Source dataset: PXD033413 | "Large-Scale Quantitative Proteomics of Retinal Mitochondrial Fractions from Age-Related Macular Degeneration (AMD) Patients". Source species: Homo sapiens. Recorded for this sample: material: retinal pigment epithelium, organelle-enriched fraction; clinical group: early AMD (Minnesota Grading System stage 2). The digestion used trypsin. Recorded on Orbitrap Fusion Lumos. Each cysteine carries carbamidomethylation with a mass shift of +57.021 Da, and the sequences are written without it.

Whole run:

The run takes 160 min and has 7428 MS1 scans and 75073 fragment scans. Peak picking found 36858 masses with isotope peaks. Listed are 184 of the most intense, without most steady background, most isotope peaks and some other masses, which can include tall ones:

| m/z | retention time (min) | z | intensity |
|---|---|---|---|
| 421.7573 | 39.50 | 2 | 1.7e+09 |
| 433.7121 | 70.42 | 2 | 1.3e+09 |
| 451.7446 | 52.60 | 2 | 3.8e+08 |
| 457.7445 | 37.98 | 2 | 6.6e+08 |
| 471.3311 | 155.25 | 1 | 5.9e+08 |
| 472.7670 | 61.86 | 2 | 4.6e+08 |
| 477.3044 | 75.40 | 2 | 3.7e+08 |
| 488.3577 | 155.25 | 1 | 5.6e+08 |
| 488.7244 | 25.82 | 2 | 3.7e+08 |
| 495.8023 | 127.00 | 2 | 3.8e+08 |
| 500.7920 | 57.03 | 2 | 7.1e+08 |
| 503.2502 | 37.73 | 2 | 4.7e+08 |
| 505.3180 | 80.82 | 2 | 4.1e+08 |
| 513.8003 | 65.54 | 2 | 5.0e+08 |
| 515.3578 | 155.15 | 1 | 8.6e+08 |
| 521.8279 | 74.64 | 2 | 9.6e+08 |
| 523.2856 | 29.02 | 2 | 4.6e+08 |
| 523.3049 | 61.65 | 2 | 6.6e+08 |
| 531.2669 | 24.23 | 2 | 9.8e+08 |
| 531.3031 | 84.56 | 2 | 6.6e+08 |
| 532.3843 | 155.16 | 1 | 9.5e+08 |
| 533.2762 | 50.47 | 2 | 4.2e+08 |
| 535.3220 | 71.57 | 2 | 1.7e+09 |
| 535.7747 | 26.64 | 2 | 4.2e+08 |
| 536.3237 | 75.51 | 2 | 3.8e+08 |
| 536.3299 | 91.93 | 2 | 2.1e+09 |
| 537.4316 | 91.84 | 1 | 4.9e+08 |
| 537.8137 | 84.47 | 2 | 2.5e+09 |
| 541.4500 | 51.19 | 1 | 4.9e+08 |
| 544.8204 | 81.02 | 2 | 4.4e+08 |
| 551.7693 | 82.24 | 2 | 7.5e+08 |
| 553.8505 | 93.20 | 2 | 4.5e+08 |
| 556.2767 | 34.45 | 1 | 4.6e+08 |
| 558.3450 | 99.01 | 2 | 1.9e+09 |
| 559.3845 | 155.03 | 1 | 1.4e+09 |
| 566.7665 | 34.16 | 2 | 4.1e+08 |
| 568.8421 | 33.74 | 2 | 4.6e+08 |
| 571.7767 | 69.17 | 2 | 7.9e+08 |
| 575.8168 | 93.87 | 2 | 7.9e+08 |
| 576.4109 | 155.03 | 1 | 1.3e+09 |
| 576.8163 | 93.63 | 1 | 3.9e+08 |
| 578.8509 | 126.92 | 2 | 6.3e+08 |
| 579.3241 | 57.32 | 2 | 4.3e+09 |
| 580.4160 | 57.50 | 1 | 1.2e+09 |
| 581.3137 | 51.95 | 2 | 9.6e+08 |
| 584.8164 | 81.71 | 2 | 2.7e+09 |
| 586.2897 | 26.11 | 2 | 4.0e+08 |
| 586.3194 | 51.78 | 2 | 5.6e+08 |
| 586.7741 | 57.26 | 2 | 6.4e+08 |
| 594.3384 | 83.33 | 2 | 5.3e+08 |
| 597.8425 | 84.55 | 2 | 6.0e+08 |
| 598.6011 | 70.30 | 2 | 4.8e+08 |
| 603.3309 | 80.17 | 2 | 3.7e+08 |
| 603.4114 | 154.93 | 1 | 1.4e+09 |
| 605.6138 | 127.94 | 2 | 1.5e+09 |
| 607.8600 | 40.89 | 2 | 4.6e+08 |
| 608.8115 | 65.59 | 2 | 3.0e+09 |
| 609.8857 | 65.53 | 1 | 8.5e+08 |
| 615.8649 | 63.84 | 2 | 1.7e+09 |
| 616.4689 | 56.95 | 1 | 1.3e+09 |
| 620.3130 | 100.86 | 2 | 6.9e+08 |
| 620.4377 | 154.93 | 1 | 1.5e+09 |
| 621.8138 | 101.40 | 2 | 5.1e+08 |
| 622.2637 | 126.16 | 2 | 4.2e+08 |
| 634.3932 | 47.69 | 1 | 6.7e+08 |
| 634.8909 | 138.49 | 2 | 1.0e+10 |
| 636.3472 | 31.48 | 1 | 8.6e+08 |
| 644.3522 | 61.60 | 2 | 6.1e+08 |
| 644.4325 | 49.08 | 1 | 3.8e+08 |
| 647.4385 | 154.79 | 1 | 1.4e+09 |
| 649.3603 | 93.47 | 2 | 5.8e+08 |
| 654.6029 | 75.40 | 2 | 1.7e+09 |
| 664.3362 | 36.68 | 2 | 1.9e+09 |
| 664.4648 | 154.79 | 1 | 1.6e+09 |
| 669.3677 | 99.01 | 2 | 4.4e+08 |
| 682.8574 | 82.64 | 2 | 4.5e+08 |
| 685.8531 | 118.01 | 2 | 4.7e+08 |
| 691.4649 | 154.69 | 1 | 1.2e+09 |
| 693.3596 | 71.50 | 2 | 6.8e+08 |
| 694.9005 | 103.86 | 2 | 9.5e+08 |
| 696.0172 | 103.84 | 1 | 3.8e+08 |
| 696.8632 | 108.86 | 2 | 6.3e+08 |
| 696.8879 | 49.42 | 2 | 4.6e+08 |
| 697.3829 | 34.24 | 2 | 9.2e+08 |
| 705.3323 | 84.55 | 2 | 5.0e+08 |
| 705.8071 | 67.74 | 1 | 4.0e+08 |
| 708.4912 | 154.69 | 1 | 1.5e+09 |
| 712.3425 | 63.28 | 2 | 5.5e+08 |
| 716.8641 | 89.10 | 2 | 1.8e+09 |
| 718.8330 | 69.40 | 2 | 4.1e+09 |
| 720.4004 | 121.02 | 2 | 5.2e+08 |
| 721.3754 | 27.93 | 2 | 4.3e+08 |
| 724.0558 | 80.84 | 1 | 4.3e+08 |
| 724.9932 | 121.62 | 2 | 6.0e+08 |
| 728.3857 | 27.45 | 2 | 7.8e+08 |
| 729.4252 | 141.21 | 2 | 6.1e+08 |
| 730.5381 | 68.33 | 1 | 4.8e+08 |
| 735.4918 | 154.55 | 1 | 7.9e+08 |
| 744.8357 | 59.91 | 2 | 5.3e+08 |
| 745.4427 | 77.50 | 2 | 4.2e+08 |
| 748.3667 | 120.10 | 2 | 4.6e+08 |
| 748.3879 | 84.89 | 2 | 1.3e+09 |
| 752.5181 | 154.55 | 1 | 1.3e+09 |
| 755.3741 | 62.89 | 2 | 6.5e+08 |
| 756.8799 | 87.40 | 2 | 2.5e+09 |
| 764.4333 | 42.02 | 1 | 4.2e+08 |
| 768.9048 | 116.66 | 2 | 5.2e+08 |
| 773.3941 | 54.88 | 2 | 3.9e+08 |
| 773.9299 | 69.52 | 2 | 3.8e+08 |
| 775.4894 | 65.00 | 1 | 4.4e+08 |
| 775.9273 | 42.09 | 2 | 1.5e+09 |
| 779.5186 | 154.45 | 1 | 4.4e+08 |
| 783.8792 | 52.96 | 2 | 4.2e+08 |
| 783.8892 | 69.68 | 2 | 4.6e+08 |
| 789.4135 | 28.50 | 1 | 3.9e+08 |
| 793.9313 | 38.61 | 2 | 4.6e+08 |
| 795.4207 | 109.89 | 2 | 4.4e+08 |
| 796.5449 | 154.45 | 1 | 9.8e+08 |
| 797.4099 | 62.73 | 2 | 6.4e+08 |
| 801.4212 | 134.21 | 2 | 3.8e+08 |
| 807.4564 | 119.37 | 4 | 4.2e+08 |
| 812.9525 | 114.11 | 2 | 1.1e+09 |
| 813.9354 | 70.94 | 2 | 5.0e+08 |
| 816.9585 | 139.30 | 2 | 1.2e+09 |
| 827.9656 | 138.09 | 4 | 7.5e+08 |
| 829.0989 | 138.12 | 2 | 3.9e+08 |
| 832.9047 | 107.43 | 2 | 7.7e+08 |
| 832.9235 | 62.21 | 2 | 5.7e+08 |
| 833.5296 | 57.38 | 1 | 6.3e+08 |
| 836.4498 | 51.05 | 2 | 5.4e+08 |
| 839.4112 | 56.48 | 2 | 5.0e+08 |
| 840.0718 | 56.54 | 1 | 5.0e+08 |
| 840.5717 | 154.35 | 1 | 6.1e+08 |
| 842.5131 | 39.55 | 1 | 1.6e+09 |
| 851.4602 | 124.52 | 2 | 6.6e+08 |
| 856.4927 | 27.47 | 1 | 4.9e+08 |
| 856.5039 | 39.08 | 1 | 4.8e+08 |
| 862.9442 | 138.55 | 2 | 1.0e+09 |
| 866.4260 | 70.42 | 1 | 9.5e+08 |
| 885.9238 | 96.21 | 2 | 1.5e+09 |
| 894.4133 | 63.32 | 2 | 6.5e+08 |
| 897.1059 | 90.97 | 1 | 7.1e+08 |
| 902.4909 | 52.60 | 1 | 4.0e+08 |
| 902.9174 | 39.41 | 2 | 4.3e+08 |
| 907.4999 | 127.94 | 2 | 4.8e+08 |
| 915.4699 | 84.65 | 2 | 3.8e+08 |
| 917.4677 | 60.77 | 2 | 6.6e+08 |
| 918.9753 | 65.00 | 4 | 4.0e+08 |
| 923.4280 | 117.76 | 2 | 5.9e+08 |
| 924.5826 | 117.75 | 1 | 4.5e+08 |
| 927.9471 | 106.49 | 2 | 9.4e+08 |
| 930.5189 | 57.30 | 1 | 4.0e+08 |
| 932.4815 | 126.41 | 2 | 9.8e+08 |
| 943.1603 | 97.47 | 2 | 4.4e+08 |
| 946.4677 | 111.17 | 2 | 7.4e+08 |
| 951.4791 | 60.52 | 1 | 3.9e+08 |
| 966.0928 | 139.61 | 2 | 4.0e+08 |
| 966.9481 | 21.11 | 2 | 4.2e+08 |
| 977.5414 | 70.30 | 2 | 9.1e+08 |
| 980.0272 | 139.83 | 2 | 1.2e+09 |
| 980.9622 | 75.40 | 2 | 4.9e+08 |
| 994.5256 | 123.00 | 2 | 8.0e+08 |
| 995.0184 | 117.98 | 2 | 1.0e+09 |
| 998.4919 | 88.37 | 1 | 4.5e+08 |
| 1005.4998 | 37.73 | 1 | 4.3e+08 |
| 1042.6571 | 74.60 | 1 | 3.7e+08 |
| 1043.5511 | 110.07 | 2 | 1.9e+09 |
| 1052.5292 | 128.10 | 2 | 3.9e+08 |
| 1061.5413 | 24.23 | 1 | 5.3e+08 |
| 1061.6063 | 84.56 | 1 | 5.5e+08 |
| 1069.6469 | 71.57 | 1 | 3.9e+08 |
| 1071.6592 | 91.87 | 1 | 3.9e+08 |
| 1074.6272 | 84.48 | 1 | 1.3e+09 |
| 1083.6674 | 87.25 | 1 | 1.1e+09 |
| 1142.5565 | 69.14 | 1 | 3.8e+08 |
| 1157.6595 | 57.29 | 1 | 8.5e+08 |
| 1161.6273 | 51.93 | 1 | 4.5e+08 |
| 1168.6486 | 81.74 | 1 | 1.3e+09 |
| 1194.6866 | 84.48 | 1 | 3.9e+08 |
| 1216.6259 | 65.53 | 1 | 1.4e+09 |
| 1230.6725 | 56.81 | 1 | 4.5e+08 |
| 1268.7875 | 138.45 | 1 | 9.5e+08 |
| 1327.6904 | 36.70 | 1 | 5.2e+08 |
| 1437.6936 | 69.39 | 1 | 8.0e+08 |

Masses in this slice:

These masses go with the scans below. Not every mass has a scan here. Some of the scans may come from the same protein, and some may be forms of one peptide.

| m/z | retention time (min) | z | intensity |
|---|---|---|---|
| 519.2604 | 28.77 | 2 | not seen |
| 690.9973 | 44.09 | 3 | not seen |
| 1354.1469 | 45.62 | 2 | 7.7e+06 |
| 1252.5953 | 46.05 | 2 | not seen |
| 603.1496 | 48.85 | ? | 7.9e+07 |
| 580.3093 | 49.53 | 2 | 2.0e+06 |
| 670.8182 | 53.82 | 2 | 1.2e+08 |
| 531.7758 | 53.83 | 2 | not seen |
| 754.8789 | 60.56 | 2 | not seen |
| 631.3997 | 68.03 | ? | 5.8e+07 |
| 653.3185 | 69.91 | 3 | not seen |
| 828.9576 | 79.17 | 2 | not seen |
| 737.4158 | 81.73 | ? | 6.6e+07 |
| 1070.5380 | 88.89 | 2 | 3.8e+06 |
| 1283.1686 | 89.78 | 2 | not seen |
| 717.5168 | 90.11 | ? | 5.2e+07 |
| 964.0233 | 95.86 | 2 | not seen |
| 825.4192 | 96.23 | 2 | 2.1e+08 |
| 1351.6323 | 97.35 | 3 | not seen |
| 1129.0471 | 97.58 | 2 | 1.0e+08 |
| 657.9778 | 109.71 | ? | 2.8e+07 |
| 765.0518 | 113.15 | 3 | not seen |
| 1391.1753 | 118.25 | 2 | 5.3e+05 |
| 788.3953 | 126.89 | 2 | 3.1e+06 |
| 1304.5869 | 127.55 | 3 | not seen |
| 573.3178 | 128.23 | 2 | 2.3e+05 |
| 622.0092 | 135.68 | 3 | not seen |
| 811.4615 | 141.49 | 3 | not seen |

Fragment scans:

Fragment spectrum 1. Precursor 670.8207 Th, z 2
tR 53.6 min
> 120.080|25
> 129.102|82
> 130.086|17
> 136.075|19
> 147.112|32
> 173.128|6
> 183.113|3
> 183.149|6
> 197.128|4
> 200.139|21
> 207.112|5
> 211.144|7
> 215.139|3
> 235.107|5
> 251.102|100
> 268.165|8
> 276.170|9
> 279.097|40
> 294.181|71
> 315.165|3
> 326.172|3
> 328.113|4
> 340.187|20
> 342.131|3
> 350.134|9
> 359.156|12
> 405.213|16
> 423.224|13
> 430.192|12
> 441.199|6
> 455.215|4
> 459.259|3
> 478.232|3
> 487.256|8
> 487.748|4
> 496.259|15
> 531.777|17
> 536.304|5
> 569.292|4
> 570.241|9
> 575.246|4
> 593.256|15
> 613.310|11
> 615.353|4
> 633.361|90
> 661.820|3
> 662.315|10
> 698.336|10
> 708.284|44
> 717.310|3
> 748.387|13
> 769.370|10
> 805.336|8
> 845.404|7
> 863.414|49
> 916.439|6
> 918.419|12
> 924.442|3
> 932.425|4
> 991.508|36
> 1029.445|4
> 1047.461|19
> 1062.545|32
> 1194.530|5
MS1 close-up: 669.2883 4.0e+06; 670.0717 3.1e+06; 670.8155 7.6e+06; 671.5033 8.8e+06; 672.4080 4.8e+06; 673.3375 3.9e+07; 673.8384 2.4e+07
Candidate: DYAKDDPLEFK [confident, 99%]
Source protein: Integrin alpha-V (ITGAV, P06756)
Peak annotations: 120.080 -> imm F | 129.102 -> y1-H2O | 130.086 -> y1-NH3 | 136.075 -> imm Y | 147.112 -> y1 | 183.149 -> int. PL-CO | 200.139 -> int. AK | 207.112 -> int. YA-CO | 211.144 -> int. PL | 235.107 -> int. YA | 251.102 -> a2 | 276.170 -> y2-H2O | 279.097 -> b2 | 294.181 -> y2 | 315.165 -> int. AKD | 326.172 -> int. DPL | 328.113 -> int. DDP | 340.187 -> int. PLE | 350.134 -> b3 | 359.156 -> int. KDD | 405.213 -> y3-H2O | 423.224 -> y3 | 430.192 -> int. AKDD | 441.199 -> int. DDPL | 455.215 -> int. DPLE | 478.232 -> b4 | 487.256 -> y8-H2O^2+ | 487.748 -> y8-NH3^2+ | 496.259 -> y8^2+ | 531.777 -> y9^2+ | 536.304 -> y4 | 575.246 -> b5-H2O | 593.256 -> b5 | 613.310 -> y10^2+ | 615.353 -> y5-H2O | 633.361 -> y5 | 661.820 -> prec-H2O^2+ | 662.315 -> prec-NH3^2+ | 708.284 -> b6 | 748.387 -> y6 | 805.336 -> b7 | 845.404 -> y7-H2O | 863.414 -> y7 | 918.419 -> b8 | 991.508 -> y8 | 1029.445 -> b9-H2O | 1047.461 -> b9 | 1062.545 -> y9 | 1194.530 -> b10

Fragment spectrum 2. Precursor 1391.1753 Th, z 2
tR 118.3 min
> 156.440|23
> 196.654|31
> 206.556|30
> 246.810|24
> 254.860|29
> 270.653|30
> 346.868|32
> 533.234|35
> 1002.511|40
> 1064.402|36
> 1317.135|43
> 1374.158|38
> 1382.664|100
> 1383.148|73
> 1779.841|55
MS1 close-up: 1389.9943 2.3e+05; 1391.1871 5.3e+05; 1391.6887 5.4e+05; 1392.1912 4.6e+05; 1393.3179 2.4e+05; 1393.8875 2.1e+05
Candidate: QFEGLADKLSFGLEDEPLETATKEN [tentative, 60%]
Source protein: Erlin-2 (ERLIN2, O94905), if the peptide is right
Peak annotations: 1002.511 -> b9 | 1382.664 -> prec-NH3^2+ | 1779.841 -> b16

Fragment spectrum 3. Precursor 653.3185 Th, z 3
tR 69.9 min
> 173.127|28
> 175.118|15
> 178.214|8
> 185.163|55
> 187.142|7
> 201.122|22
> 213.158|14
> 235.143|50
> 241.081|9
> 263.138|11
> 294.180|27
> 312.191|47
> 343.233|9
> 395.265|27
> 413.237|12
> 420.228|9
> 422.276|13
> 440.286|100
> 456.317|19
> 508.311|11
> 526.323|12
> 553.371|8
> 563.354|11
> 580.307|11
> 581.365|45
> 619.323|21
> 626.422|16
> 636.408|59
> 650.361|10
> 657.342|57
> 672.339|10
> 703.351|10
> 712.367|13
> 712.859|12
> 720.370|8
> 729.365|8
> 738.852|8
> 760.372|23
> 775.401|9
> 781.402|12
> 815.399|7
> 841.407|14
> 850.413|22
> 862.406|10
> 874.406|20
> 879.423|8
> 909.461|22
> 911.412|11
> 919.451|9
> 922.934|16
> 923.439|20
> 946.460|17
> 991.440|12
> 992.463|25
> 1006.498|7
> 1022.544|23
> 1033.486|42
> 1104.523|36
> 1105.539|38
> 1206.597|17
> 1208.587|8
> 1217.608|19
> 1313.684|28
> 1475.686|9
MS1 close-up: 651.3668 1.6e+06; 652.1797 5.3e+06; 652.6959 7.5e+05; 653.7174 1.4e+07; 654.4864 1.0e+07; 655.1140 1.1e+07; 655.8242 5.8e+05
Candidate: LSEGDIHTLGCGVAQCLK [confident, 99%]
Source protein: Integrin alpha-V (ITGAV, P06756)
Peak annotations: 173.127 -> a2 | 201.122 -> b2 | 420.228 -> y3 | 619.323 -> y5 | 672.339 -> y12^2+ | 720.370 -> y13-NH3^2+ | 775.401 -> y7 | 879.423 -> y16^2+ | 922.934 -> y17^2+ | 923.439 -> y17^2+ isotope | 992.463 -> y9 | 1105.539 -> y10 | 1206.597 -> y11

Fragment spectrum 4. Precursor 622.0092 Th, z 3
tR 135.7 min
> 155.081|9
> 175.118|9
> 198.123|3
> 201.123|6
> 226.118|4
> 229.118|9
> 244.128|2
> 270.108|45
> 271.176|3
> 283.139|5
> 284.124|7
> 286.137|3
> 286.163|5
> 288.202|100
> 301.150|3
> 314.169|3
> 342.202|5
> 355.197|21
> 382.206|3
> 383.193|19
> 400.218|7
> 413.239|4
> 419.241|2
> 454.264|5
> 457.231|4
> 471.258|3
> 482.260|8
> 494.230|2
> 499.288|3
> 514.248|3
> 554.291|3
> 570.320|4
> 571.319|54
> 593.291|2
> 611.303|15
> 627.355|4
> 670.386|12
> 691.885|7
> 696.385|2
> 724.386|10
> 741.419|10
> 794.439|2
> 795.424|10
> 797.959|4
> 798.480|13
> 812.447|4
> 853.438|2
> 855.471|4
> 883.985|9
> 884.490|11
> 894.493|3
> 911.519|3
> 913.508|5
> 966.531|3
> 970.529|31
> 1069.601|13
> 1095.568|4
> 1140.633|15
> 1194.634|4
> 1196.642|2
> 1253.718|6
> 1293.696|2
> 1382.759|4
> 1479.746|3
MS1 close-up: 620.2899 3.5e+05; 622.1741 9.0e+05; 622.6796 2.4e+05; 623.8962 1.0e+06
Candidate: PGDIVEIAVGDKVPADIR [confident, 99%]
Source protein: Sarcoplasmic/endoplasmic reticulum calcium ATPase 2 (ATP2A2, P16615)
Peak annotations: 155.081 -> b2 | 175.118 -> y1 | 201.123 -> int. DI-CO | 229.118 -> int. DI | 244.128 -> int. DK | 270.108 -> b3 | 271.176 -> y2-NH3 | 284.124 -> int. PAD | 286.137 -> int. GDI | 286.163 -> y5^2+ | 288.202 -> y2 | 301.150 -> int. GDK | 314.169 -> int. EIA | 342.202 -> int. IVE | 355.197 -> a4 | 383.193 -> b4 | 400.218 -> int. VGDK | 413.239 -> int. VEIA | 454.264 -> a5 | 457.231 -> int. DIVE | 482.260 -> b5 | 554.291 -> y5-NH3 | 571.319 -> y5 | 593.291 -> b6-H2O | 611.303 -> b6 | 670.386 -> y6 | 691.885 -> y13^2+ | 724.386 -> b7 | 741.419 -> y14^2+ | 795.424 -> b8 | 797.959 -> y15^2+ | 798.480 -> y7 | 855.471 -> y16^2+ | 883.985 -> y17^2+ | 884.490 -> y17^2+ isotope | 894.493 -> b9 | 913.508 -> y8 | 970.529 -> y9 | 1069.601 -> y10 | 1140.633 -> y11 | 1194.634 -> b12 | 1253.718 -> y12 | 1293.696 -> b13 | 1382.759 -> y13

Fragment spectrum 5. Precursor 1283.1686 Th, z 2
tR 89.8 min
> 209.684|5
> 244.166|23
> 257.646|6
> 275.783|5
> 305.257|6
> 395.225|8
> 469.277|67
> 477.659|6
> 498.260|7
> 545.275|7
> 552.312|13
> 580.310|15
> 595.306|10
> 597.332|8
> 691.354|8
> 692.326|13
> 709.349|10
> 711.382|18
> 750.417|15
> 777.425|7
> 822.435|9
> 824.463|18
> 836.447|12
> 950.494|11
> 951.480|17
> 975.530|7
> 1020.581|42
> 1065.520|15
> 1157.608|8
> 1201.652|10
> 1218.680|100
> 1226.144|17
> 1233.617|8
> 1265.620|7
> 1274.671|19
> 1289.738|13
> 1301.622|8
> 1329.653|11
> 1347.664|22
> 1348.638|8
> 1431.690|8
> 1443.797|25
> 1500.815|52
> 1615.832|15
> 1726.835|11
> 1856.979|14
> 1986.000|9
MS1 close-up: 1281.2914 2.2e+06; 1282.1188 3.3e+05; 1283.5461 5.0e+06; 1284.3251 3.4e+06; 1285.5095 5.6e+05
Candidate: NPGPTLELQDGPGAPTPVLNQPGAPK [confident, 99%]
Source protein: Ubiquitin carboxyl-terminal hydrolase 30 (USP30, Q70CQ3)
Peak annotations: 244.166 -> y2 | 395.225 -> int. PTPV | 469.277 -> y5 | 552.312 -> a6 | 580.310 -> b6 | 595.306 -> int. PGPTLE | 597.332 -> y6 | 692.326 -> b7-NH3 | 709.349 -> b7 | 711.382 -> y7 | 822.435 -> b8 | 824.463 -> y8 | 950.494 -> b9 | 1020.581 -> y10 | 1065.520 -> b10 | 1201.652 -> y12-NH3 | 1218.680 -> y12 | 1226.144 -> y25^2+ | 1274.671 -> prec-NH3^2+ | 1329.653 -> b14-H2O | 1347.664 -> b14 | 1443.797 -> y15 | 1500.815 -> y16 | 1615.832 -> y17 | 1856.979 -> y19

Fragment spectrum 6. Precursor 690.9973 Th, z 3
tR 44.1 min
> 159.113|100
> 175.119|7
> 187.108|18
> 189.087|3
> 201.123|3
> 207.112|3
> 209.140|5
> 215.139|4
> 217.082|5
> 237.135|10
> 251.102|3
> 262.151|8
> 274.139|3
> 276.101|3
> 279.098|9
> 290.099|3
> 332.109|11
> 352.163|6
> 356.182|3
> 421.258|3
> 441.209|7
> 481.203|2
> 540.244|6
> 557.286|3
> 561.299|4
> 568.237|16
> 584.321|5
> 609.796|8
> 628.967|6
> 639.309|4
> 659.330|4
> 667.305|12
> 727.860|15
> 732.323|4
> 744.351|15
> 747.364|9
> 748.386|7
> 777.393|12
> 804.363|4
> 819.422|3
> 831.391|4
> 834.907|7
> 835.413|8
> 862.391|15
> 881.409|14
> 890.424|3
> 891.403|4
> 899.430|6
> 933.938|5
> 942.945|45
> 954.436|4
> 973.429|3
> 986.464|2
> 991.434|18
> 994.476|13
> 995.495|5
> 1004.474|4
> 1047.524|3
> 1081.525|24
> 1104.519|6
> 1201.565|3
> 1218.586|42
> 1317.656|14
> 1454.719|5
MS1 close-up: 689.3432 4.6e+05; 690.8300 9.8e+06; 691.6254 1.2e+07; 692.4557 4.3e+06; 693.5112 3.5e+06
Candidate: SVSEDVHVHSLHCYFVR [confident, 99%]
Source protein: Acyl-coenzyme A thioesterase 8 (ACOT8, O14734)
Peak annotations: 159.113 -> a2 | 175.119 -> y1 | 187.108 -> b2 | 189.087 -> int. SE-CO | 201.123 -> int. SL | 209.140 -> int. VH-CO | 217.082 -> int. SE | 237.135 -> int. VH | 274.139 -> b3 | 332.109 -> int. SED | 352.163 -> int. DVH | 421.258 -> y3 | 441.209 -> y6^2+ | 481.203 -> int. EDVH | 584.321 -> y4 | 609.796 -> y9^2+ | 628.967 -> y15^3+ | 659.330 -> y10^2+ | 727.860 -> y11^2+ | 744.351 -> y5 | 777.393 -> y12^2+ | 834.907 -> y13^2+ | 835.413 -> y13^2+ isotope | 881.409 -> y6 | 890.424 -> y14-H2O^2+ | 899.430 -> y14^2+ | 933.938 -> y15-H2O^2+ | 942.945 -> y15^2+ | 1081.525 -> y8 | 1201.565 -> y9-NH3 | 1218.586 -> y9 | 1317.656 -> y10 | 1454.719 -> y11
Another precursor seems to contribute: YDIEDGEAIDSR (2+, m/z 691.81): 262.151 -> y2 | 279.098 -> b2 | 561.299 -> y5 | 747.364 -> y7 | 862.391 -> y8 | 991.434 -> y9 | 1104.519 -> y10

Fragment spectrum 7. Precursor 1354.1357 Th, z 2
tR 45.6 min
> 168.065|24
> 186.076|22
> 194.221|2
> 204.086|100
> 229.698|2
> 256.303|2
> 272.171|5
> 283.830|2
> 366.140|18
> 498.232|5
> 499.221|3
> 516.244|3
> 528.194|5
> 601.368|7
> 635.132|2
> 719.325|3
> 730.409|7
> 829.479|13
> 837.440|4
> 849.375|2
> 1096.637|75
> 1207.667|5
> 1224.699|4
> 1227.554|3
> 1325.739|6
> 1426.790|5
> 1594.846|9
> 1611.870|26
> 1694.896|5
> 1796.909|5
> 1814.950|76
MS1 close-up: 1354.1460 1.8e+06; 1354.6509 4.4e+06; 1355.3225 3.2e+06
Candidate: AN[Glycan:HexNAc3Hex3]TTQPGIVEGGQVLK [fairly confident, 90%]
Source protein: Integrin alpha-V (ITGAV, P06756)
Peak annotations: 168.065 -> HexNAc-2H2O oxonium | 186.076 -> HexNAc-H2O oxonium | 204.086 -> HexNAc oxonium | 366.140 -> HexHexNAc oxonium | 498.232 -> b5-H2O | 499.221 -> b5-NH3 | 516.244 -> b5 | 528.194 -> Hex2HexNAc oxonium | 601.368 -> y6 | 730.409 -> y7 | 829.479 -> y8 | 1096.637 -> y11 | 1207.667 -> y12-NH3 | 1224.699 -> y12 | 1325.739 -> y13 | 1426.790 -> y14 | 1611.870 -> Y0 | 1814.950 -> Y1

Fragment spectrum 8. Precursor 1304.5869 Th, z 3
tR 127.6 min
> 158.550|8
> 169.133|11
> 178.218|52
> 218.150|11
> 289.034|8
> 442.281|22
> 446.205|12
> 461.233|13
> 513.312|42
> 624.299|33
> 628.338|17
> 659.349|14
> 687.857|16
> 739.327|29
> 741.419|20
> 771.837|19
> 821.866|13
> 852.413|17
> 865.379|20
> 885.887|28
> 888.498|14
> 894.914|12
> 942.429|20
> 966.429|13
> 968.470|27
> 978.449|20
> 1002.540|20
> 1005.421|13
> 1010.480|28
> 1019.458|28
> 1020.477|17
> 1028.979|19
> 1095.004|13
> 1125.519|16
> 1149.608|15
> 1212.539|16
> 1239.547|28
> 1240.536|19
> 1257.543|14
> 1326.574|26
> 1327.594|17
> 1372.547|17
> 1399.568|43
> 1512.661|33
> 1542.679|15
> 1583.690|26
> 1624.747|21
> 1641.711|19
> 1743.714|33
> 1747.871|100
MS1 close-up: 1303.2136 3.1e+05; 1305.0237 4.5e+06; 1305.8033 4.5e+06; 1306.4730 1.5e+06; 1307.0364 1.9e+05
Candidate: DDKPVNCHQYDGLVELATICALCNDSALDYNEAK [confident, 99%]
Source protein: Sarcoplasmic/endoplasmic reticulum calcium ATPase 2 (ATP2A2, P16615)
Peak annotations: 218.150 -> y2 | 446.205 -> int. ATIC | 461.233 -> y4 | 624.299 -> y5 | 739.327 -> y6 | 771.837 -> b13^2+ | 852.413 -> y7 | 885.887 -> b15^2+ | 942.429 -> b16^2+ | 966.429 -> b8 | 1010.480 -> y9 | 1019.458 -> b18-H2O^2+ | 1125.519 -> y10 | 1239.547 -> y11 | 1257.543 -> b10 | 1372.547 -> b11 | 1399.568 -> y12 | 1512.661 -> y13 | 1542.679 -> b13 | 1583.690 -> y14 | 1641.711 -> b14 | 1743.714 -> y15

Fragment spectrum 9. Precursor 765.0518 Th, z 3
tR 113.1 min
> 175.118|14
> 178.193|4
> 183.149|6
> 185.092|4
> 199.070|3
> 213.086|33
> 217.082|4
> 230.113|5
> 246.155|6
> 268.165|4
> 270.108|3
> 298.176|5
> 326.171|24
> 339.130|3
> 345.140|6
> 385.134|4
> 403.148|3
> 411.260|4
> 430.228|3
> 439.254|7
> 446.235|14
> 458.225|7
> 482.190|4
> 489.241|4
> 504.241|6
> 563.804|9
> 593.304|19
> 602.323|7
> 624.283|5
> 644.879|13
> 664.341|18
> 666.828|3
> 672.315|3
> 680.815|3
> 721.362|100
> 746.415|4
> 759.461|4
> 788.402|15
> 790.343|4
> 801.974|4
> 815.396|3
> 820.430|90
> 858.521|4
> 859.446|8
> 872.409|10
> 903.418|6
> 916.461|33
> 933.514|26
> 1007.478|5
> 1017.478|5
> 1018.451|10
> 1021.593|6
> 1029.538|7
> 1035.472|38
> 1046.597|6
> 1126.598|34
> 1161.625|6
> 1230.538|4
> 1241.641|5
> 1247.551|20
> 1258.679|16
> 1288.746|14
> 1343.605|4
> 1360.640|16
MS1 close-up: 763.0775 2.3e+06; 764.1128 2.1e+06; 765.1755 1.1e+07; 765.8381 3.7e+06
Candidate: GATDIDKNGYPDLIVGAFGVDR [confident, 99%]
Source protein: Integrin alpha-V (ITGAV, P06756)
Peak annotations: 175.118 -> y1 | 185.092 -> int. PD-CO | 199.070 -> int. TD-H2O | 213.086 -> int. PD | 217.082 -> int. TD | 230.113 -> b3 | 326.171 -> int. PDL | 345.140 -> b4 | 430.228 -> a5 | 439.254 -> int. PDLI | 446.235 -> y4 | 458.225 -> b5 | 593.304 -> y5 | 624.283 -> b12^2+ | 664.341 -> y6 | 680.815 -> b13^2+ | 721.362 -> y7 | 815.396 -> b8 | 820.430 -> y8 | 872.409 -> b9 | 933.514 -> y9 | 1007.478 -> a10 | 1018.451 -> b10-NH3 | 1035.472 -> b10 | 1046.597 -> y10 | 1161.625 -> y11 | 1241.641 -> y12-NH3 | 1247.551 -> b12 | 1258.679 -> y12 | 1343.605 -> b13-NH3 | 1360.640 -> b13

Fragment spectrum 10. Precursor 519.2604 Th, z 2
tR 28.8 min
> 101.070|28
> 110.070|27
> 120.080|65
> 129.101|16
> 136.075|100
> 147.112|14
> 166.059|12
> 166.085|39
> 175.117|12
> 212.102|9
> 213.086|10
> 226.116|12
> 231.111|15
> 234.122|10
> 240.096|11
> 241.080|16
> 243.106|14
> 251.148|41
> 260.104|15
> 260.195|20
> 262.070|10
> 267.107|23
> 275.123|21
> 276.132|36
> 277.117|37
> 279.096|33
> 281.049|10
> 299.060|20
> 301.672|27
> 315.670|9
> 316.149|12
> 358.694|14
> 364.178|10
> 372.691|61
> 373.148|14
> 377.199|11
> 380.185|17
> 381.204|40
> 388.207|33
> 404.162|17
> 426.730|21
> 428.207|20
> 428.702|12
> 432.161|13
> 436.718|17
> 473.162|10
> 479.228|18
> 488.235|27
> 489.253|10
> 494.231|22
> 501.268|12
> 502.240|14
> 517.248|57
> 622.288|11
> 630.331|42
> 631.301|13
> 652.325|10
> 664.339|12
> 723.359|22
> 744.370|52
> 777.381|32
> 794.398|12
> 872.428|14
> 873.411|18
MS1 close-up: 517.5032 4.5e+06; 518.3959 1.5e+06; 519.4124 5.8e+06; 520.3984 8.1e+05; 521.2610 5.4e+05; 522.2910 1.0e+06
Candidate: IHHELNQF [confident, 98%]
Source protein: Erlin-2 (ERLIN2, O94905) (or a close relative)
Peak annotations: 101.070 -> imm Q | 110.070 -> imm H | 120.080 -> imm F | 166.085 -> y1 | 251.148 -> b2 | 276.132 -> y2-H2O | 277.117 -> y2-NH3 | 315.670 -> b5^2+ | 364.178 -> b6-NH3^2+ | 372.691 -> b6^2+ | 388.207 -> b3 | 404.162 -> int. HHE | 428.207 -> b7-NH3^2+ | 436.718 -> b7^2+ | 489.253 -> a4 | 494.231 -> int. HELN | 517.248 -> b4 | 630.331 -> b5 | 744.370 -> b6 | 872.428 -> b7

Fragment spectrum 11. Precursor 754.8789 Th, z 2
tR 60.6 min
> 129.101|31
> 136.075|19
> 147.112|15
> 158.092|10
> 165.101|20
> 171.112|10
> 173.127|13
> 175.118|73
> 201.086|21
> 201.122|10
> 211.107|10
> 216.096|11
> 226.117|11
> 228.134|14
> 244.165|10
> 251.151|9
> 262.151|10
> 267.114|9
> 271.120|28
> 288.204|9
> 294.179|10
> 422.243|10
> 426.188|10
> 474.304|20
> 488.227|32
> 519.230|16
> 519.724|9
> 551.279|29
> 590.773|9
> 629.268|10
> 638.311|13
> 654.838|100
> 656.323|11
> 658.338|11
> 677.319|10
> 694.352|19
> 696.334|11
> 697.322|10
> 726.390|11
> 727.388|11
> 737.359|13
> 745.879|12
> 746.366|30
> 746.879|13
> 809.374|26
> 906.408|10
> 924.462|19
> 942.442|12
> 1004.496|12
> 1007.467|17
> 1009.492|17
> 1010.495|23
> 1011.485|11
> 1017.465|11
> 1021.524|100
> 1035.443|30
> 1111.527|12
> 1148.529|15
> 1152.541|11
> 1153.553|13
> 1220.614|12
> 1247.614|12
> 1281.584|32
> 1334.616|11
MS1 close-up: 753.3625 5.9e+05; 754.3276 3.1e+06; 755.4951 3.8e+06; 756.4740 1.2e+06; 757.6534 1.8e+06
Candidate: AEMRPSFSELVSR [confident, 99%]
Source protein: Hepatocyte growth factor receptor (MET, P08581)
Peak annotations: 158.092 -> y1-NH3 | 175.118 -> y1 | 201.086 -> b2 | 262.151 -> y2 | 474.304 -> y4 | 488.227 -> b4 | 654.838 -> y11^2+ | 745.879 -> prec-H2O^2+ | 746.366 -> prec-NH3^2+ | 906.408 -> b8 | 924.462 -> y8 | 1004.496 -> y9-NH3 | 1017.465 -> b9-H2O | 1021.524 -> y9 | 1035.443 -> b9 | 1148.529 -> b10 | 1247.614 -> b11 | 1334.616 -> b12

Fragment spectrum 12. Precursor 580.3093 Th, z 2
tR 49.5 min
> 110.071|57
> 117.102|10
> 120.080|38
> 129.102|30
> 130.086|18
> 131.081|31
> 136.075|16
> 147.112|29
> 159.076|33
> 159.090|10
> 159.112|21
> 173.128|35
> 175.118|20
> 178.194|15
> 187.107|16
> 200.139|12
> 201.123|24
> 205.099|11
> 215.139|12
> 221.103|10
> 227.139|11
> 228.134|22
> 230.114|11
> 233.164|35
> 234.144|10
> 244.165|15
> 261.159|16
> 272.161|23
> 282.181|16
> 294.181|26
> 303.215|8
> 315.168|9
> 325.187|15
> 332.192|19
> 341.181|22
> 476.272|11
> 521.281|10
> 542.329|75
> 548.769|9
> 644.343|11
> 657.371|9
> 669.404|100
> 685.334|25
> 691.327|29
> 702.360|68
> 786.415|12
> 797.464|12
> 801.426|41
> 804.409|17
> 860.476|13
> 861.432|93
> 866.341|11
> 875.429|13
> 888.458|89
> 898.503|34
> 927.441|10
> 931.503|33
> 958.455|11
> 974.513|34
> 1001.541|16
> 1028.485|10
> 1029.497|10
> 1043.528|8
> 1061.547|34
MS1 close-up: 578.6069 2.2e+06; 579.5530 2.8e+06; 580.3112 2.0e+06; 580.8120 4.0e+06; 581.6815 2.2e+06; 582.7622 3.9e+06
Candidate: SALSVCPLNAK [confident, 99%]
Source protein: Protein O-mannosyl-transferase TMTC4 (TMTC4, Q5T4D3)
Peak annotations: 129.102 -> y1-H2O | 130.086 -> y1-NH3 | 131.081 -> a2 | 147.112 -> y1 | 159.076 -> b2 | 200.139 -> y2-H2O | 201.123 -> y2-NH3 | 244.165 -> a3 | 272.161 -> b3 | 315.168 -> y3-NH3 | 325.187 -> int. PLN | 332.192 -> y3 | 341.181 -> b4-H2O | 542.329 -> y5 | 685.334 -> y6-NH3 | 702.360 -> y6 | 801.426 -> y7 | 888.458 -> y8 | 1001.541 -> y9

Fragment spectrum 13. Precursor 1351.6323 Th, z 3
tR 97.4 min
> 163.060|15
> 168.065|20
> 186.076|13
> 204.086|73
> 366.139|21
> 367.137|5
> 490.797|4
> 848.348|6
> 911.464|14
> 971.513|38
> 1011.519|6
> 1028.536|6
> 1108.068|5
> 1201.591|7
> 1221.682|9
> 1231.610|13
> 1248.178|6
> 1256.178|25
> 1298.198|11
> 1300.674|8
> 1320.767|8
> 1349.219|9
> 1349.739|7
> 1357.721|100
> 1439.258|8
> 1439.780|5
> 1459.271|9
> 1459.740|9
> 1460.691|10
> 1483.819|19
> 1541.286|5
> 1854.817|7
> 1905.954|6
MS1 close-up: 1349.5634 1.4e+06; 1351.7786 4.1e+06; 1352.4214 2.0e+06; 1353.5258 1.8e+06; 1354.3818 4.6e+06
Candidate: no peptide assigned

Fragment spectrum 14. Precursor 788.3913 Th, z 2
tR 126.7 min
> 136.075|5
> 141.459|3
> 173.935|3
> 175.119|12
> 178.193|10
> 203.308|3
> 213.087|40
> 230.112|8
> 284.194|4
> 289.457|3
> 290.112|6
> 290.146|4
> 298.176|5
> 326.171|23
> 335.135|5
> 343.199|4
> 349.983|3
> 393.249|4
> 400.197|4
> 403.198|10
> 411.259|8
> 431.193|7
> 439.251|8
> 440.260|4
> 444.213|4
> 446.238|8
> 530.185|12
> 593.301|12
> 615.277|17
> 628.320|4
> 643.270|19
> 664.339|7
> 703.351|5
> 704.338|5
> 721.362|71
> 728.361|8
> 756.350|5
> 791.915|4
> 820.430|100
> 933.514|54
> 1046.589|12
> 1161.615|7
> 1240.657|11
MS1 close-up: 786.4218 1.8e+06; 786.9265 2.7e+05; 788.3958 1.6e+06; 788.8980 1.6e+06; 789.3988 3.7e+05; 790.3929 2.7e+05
Compared with scan 9, this peptide measures about 717.37 Da lighter. Recurring here: scan 9's y4, y5, y6, y7, y8, y9, y10 and y11. Shifted by that mass: scan 9's b12 to 530.185 (b5 here), b13 to 643.270 (b6 here).
Candidate: N[Ammonia-loss]GYPDLIVGAFGVDR [leaning, 65%]
Source protein: Integrin alpha-V (ITGAV, P06756), if the peptide is right
Peak annotations: 136.075 -> imm Y | 175.119 -> y1 | 213.087 -> int. PD | 290.112 -> a3 | 290.146 -> y2 | 326.171 -> int. PDL | 439.251 -> int. PDLI | 446.238 -> y4 | 530.185 -> b5 | 593.301 -> y5 | 615.277 -> a6 | 643.270 -> b6 | 664.339 -> y6 | 703.351 -> y7-H2O | 704.338 -> y7-NH3 | 721.362 -> y7 | 728.361 -> a7 | 756.350 -> b7 | 820.430 -> y8 | 933.514 -> y9 | 1046.589 -> y10 | 1161.615 -> y11 | 1240.657 -> y12-H2O

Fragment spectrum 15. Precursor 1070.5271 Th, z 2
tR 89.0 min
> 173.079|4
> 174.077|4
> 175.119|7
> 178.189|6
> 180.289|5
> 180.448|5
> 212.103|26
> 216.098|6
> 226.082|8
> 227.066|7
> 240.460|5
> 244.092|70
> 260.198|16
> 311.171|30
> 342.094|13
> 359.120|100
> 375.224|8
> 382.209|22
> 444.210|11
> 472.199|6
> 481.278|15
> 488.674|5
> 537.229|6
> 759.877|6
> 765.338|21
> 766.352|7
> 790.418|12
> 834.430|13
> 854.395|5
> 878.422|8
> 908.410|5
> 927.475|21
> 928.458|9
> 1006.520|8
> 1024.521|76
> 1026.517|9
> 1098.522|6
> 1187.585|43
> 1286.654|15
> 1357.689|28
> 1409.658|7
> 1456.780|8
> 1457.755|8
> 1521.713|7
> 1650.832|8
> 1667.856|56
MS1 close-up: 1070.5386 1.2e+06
Candidate: unassigned
Some peaks fit a peptide that may have been co-isolated: NEDIPNVAVYPHNGMIDLK (2+, m/z 1070.03): 244.092 -> b2 | 260.198 -> y2 | 359.120 -> b3 | 375.224 -> y3 | 790.418 -> y7 | 927.475 -> y8 | 1024.521 -> y9 | 1187.585 -> y10 | 1286.654 -> y11 | 1357.689 -> y12 | 1667.856 -> y15

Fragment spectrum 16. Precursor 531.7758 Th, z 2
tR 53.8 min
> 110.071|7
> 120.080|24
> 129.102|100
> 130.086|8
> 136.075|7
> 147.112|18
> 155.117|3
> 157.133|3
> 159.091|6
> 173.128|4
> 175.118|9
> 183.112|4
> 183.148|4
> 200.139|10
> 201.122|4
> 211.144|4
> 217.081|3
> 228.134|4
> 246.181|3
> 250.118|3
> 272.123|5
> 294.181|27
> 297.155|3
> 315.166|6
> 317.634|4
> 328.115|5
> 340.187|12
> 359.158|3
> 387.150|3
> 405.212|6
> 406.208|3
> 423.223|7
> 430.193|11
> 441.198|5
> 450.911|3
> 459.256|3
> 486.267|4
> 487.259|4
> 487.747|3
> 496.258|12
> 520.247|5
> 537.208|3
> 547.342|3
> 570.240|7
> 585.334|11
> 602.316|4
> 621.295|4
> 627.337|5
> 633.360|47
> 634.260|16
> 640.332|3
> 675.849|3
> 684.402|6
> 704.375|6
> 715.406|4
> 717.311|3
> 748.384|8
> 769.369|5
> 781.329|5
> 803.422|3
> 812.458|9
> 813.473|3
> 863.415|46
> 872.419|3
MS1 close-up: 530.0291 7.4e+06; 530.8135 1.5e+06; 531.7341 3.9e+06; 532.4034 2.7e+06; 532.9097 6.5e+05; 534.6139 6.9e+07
Relative to scan 1, the neutral mass is about 278.09 Da lighter. Recurring here: that scan's y1, y2, y3, y5, y6, y7 and y8^2+. Shifted by that mass: scan 1's b4 to 200.139 (b2 here), b5 to 315.166 (b3 here), b6 to 430.193 (b4 here), b8 to 640.332 (b6 here), b9 to 769.369 (b7 here).
Candidate: AKDDPLEFK [confident, 99%]
Source protein: Integrin alpha-V (ITGAV, P06756)
Peak annotations: 120.080 -> imm F | 129.102 -> y1-H2O | 130.086 -> y1-NH3 | 147.112 -> y1 | 183.112 -> b2-NH3 | 183.148 -> int. PL-CO | 200.139 -> b2 | 211.144 -> int. PL | 294.181 -> y2 | 297.155 -> b3-H2O | 315.166 -> b3 | 328.115 -> int. DDP | 340.187 -> int. PLE | 359.158 -> int. KDD | 405.212 -> y3-H2O | 423.223 -> y3 | 430.193 -> b4 | 441.198 -> int. DDPL | 487.747 -> y8-NH3^2+ | 496.258 -> y8^2+ | 633.360 -> y5 | 640.332 -> b6 | 748.384 -> y6 | 769.369 -> b7 | 863.415 -> y7

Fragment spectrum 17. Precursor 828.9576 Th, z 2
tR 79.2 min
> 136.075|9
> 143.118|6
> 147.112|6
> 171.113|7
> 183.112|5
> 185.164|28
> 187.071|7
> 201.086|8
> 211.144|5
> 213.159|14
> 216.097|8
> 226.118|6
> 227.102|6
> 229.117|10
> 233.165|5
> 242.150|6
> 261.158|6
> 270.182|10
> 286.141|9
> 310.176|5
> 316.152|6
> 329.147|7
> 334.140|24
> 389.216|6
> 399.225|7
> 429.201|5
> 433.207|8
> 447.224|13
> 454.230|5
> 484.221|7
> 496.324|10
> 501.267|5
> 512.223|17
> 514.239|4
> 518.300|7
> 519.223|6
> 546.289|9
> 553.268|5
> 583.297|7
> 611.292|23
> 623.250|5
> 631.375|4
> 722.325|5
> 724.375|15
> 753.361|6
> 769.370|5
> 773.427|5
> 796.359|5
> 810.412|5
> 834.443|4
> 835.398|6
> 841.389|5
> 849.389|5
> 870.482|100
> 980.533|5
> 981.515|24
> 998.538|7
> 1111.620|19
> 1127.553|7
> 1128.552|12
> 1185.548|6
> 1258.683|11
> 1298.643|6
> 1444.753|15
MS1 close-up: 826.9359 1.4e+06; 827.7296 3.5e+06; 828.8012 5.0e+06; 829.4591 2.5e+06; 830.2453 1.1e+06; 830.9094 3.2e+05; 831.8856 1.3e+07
Candidate: IVGEFLQPGGYHVLK [confident, 99%]
Source protein: Squalene monooxygenase (SQLE, Q14534)
Peak annotations: 136.075 -> imm Y | 147.112 -> y1 | 185.164 -> a2 | 187.071 -> int. GE | 213.159 -> b2 | 226.118 -> int. QP | 233.165 -> int. FL-CO | 242.150 -> int. LQ | 261.158 -> int. FL | 270.182 -> b3 | 286.141 -> int. VGE | 334.140 -> int. GEF | 389.216 -> int. FLQ | 399.225 -> b4 | 433.207 -> int. VGEF | 447.224 -> int. GEFL | 496.324 -> y4 | 512.223 -> int. PGGYH | 546.289 -> b5 | 611.292 -> int. PGGYHV | 773.427 -> y7 | 870.482 -> y8 | 981.515 -> b10-NH3 | 998.538 -> b10 | 1111.620 -> y10 | 1258.683 -> y11 | 1298.643 -> b12 | 1444.753 -> y13

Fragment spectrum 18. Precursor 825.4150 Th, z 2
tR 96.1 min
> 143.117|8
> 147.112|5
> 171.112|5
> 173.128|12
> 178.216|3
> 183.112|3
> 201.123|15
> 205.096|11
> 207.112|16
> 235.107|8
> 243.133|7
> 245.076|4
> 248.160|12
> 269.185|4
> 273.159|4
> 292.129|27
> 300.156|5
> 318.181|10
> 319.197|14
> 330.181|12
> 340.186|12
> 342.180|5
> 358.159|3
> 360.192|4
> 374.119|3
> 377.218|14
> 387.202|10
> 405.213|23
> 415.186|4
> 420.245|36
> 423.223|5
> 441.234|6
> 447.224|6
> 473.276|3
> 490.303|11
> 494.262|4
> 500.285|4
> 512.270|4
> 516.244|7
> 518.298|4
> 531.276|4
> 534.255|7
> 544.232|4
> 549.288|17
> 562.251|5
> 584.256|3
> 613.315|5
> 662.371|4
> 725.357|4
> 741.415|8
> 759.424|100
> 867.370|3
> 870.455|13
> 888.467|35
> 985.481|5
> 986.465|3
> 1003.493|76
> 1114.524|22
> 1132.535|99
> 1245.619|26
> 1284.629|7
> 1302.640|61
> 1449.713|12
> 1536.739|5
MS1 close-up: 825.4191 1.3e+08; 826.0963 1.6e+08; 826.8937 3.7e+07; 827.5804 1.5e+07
Candidate: LSFGLEDEPLETATK [confident, 99%]
Source protein: Erlin-2 (ERLIN2, O94905)
Peak annotations: 143.117 -> int. GL-CO | 147.112 -> y1 | 171.112 -> int. GL | 173.128 -> a2 | 183.112 -> b2-H2O | 201.123 -> b2 | 205.096 -> int. FG | 207.112 -> int. SF-CO | 235.107 -> int. SF | 243.133 -> int. LE | 245.076 -> int. ED | 248.160 -> y2 | 292.129 -> int. SFG | 300.156 -> int. GLE | 318.181 -> int. FGL | 319.197 -> y3 | 330.181 -> b3-H2O | 340.186 -> int. EPL | 358.159 -> int. LED | 374.119 -> int. EDE | 377.218 -> a4 | 387.202 -> b4-H2O | 405.213 -> b4 | 420.245 -> y4 | 441.234 -> int. PLET | 447.224 -> int. FGLE | 490.303 -> a5 | 500.285 -> b5-H2O | 512.270 -> int. PLETA | 518.298 -> b5 | 531.276 -> y5-H2O | 549.288 -> y5 | 613.315 -> int. PLETAT | 662.371 -> y6 | 725.357 -> y13^2+ | 741.415 -> y7-H2O | 759.424 -> y7 | 870.455 -> y8-H2O | 888.467 -> y8 | 985.481 -> y9-H2O | 986.465 -> y9-NH3 | 1003.493 -> y9 | 1114.524 -> y10-H2O | 1132.535 -> y10 | 1245.619 -> y11 | 1284.629 -> y12-H2O | 1302.640 -> y12 | 1449.713 -> y13 | 1536.739 -> y14

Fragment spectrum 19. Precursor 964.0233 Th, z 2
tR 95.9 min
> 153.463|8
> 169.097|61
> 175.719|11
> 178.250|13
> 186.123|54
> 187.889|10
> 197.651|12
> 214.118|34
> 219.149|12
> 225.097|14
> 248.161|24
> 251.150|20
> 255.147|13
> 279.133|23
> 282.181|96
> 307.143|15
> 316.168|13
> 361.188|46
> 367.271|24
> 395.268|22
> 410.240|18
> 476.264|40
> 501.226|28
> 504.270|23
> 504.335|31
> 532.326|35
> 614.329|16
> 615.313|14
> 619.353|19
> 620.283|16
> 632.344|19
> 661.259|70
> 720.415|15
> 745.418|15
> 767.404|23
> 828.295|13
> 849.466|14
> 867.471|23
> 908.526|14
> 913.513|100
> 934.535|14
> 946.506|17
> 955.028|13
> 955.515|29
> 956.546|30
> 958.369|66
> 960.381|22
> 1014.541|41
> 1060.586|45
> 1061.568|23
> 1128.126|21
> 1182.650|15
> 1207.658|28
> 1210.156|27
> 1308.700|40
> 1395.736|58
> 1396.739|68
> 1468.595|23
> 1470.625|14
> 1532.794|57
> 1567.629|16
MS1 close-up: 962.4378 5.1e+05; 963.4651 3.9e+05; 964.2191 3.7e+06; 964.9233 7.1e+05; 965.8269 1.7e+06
Candidate: PALLHSTFFPALQGAQTK [confident, 99%]
Source protein: Tryptophan--tRNA ligase, cytoplasmic (WARS1, P23381)
Peak annotations: 169.097 -> b2 | 225.097 -> int. HS | 248.161 -> y2 | 251.150 -> int. LH | 282.181 -> b3 | 316.168 -> int. FPA | 367.271 -> a4 | 395.268 -> b4 | 410.240 -> int. PALQ | 504.270 -> y5 | 504.335 -> a5 | 532.326 -> b5 | 614.329 -> y6-H2O | 615.313 -> y6-NH3 | 619.353 -> b6 | 632.344 -> y6 | 720.415 -> b7 | 745.418 -> y7 | 767.404 -> b15-H2O^2+ | 849.466 -> b8-H2O | 867.471 -> b8 | 913.513 -> y9 | 955.028 -> prec-H2O^2+ | 955.515 -> prec-NH3^2+ | 1014.541 -> b9 | 1060.586 -> y10 | 1182.650 -> b11 | 1207.658 -> y11 | 1308.700 -> y12 | 1395.736 -> y13 | 1396.739 -> y13 isotope | 1532.794 -> y14

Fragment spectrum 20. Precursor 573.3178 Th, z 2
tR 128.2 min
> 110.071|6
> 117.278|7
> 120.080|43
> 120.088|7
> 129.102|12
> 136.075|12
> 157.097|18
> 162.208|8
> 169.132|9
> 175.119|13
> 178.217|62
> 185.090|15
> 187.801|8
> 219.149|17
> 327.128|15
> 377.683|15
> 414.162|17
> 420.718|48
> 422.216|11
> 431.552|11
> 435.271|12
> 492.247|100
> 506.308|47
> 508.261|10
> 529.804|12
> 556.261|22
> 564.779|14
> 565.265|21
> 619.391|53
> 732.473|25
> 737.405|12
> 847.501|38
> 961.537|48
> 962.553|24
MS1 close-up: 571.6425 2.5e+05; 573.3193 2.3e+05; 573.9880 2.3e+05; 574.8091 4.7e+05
Candidate: SPNDLLALFR [confident, 99%]
Source protein: Peroxidasin homolog (PXDN, Q92626)
Peak annotations: 120.080 -> imm F | 157.097 -> a2 | 175.119 -> y1 | 185.090 -> b2 | 327.128 -> int. PND | 414.162 -> b4 | 435.271 -> y3 | 506.308 -> y4 | 529.804 -> y9^2+ | 619.391 -> y5 | 732.473 -> y6 | 847.501 -> y7 | 961.537 -> y8

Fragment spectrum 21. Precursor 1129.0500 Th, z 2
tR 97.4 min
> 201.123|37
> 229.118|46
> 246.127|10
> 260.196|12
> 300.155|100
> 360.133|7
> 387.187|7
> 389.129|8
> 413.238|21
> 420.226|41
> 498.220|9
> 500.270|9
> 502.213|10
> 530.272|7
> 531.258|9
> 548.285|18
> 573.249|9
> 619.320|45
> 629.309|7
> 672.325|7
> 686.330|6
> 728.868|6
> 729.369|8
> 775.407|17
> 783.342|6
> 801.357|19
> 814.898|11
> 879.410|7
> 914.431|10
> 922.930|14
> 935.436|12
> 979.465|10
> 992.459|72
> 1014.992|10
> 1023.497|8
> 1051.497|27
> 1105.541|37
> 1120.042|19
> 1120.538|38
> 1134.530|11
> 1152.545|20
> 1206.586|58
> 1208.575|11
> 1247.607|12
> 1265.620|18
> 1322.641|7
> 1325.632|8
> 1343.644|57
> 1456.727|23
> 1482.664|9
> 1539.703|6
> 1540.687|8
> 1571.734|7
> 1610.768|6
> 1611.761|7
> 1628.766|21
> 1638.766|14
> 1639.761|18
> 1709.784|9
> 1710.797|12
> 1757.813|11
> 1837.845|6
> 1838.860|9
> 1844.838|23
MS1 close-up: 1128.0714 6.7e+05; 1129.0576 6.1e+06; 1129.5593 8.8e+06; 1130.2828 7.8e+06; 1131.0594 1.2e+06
Compared with scan 3, the neutral mass is about 299.15 Da heavier. Shared peaks include scan 3's y5, y7, y9, y10, y11, y12^2+, y16^2+ and y17^2+. Moved by the same mass: that scan's b2 to 500.270 (b5 here).
Candidate: DLALSEGDIHTLGCGVAQCLK [confident, 99%]
Source protein: Integrin alpha-V (ITGAV, P06756)
Peak annotations: 201.123 -> a2 | 229.118 -> b2 | 260.196 -> y2 | 300.155 -> b3 | 360.133 -> int. AQC | 387.187 -> int. LSEG | 389.129 -> int. SEGD | 413.238 -> b4 | 420.226 -> y3 | 500.270 -> b5 | 530.272 -> y4-H2O | 531.258 -> y4-NH3 | 548.285 -> y4 | 619.320 -> y5 | 629.309 -> b6 | 672.325 -> y12^2+ | 686.330 -> b7 | 728.868 -> y13^2+ | 729.369 -> y13^2+ isotope | 775.407 -> y7 | 783.342 -> b8-H2O | 801.357 -> b8 | 814.898 -> y15^2+ | 879.410 -> y16^2+ | 914.431 -> b9 | 922.930 -> y17^2+ | 935.436 -> y8 | 979.465 -> y18^2+ | 992.459 -> y9 | 1014.992 -> y19^2+ | 1023.497 -> a10 | 1051.497 -> b10 | 1105.541 -> y10 | 1120.042 -> prec-H2O^2+ | 1120.538 -> prec-NH3^2+ | 1134.530 -> b11-H2O | 1152.545 -> b11 | 1206.586 -> y11 | 1247.607 -> b12-H2O | 1265.620 -> b12 | 1322.641 -> b13 | 1325.632 -> y12-H2O | 1343.644 -> y12 | 1456.727 -> y13 | 1482.664 -> b14 | 1539.703 -> b15 | 1571.734 -> y14 | 1610.768 -> y15-H2O | 1611.761 -> y15-NH3 | 1628.766 -> y15 | 1638.766 -> b16 | 1639.761 -> b16 isotope | 1709.784 -> b17 | 1710.797 -> b17 isotope | 1757.813 -> y16 | 1837.845 -> b18 | 1838.860 -> b18 isotope | 1844.838 -> y17

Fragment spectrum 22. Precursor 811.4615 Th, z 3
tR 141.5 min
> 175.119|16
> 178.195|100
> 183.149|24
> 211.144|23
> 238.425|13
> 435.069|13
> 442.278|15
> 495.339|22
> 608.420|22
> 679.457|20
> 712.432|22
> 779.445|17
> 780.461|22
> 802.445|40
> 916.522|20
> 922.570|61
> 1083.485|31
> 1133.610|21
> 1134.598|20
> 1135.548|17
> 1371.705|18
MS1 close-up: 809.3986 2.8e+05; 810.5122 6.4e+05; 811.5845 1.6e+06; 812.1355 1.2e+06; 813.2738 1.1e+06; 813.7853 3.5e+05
Candidate: unassigned

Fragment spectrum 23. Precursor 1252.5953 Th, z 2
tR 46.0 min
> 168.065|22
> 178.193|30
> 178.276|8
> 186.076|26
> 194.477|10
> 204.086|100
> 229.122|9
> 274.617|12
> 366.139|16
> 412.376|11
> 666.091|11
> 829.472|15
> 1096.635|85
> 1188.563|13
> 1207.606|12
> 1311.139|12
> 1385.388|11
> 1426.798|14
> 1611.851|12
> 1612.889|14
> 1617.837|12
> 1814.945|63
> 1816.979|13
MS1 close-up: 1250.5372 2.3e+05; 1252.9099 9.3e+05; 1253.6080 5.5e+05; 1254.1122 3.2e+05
Candidate: AN[Glycan:HexNAc2Hex3]TTQPGIVEGGQVLK [fairly confident, 90%]
Source protein: Integrin alpha-V (ITGAV, P06756)
Peak annotations: 168.065 -> HexNAc-2H2O oxonium | 186.076 -> HexNAc-H2O oxonium | 204.086 -> HexNAc oxonium | 366.139 -> HexHexNAc oxonium | 829.472 -> y8 | 1096.635 -> y11 | 1426.798 -> y14 | 1611.851 -> Y0 | 1814.945 -> Y1

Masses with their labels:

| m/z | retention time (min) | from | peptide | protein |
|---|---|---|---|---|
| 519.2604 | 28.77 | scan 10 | IHHELNQF | ERLIN2 (or a close relative) |
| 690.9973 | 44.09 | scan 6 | SVSEDVHVHSLHCYFVR | ACOT8 |
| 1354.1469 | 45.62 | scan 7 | AN[Glycan:HexNAc3Hex3]TTQPGIVEGGQVLK | ITGAV |
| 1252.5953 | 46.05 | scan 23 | AN[Glycan:HexNAc2Hex3]TTQPGIVEGGQVLK | ITGAV |
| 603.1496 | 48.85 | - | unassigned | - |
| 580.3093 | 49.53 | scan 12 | SALSVCPLNAK | TMTC4 |
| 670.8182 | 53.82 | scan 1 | DYAKDDPLEFK | ITGAV |
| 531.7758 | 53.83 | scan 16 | AKDDPLEFK | ITGAV |
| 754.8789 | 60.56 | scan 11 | AEMRPSFSELVSR | MET |
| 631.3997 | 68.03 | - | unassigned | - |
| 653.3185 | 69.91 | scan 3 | LSEGDIHTLGCGVAQCLK | ITGAV |
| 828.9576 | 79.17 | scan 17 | IVGEFLQPGGYHVLK | SQLE |
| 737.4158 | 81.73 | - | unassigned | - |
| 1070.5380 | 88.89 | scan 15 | unassigned | - |
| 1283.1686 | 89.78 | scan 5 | NPGPTLELQDGPGAPTPVLNQPGAPK | USP30 |
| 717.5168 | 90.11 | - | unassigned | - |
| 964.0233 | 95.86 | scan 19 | PALLHSTFFPALQGAQTK | WARS1 |
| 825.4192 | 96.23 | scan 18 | LSFGLEDEPLETATK | ERLIN2 |
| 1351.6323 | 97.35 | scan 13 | unassigned | - |
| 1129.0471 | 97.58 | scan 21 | DLALSEGDIHTLGCGVAQCLK | ITGAV |
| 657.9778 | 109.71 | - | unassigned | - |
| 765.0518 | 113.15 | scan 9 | GATDIDKNGYPDLIVGAFGVDR | ITGAV |
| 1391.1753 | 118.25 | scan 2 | QFEGLADKLSFGLEDEPLETATKEN (uncertain) | ERLIN2, if the peptide is right |
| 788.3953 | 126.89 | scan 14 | N[Ammonia-loss]GYPDLIVGAFGVDR (uncertain) | ITGAV, if the peptide is right |
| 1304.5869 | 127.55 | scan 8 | DDKPVNCHQYDGLVELATICALCNDSALDYNEAK | ATP2A2 |
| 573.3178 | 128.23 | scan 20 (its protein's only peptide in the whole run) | SPNDLLALFR | PXDN (rests on one peptide) |
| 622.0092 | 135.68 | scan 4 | PGDIVEIAVGDKVPADIR | ATP2A2 |
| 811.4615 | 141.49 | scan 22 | unassigned | - |

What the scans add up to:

- Scans 1, 3, 7, 9, 16, 21 and 23: 6 peptides of Integrin alpha-V (ITGAV, P06756). These scans cover residues 73-88, 109-119, 440-461 and 891-911 of its 1048 residues. Scan 14 may belong here too.
- Scans 4 and 8: 2 peptides of Sarcoplasmic/endoplasmic reticulum calcium ATPase 2 (ATP2A2, P16615). These scans cover residues 147-164 and 398-431 of its 1042 residues.
- Scans 10 and 18: 2 peptides of Erlin-2 (ERLIN2, O94905). These scans cover residues 120-127 and 323-337 of its 339 residues. 1 of the peptides could also come from a close relative. Scan 2 may belong here too.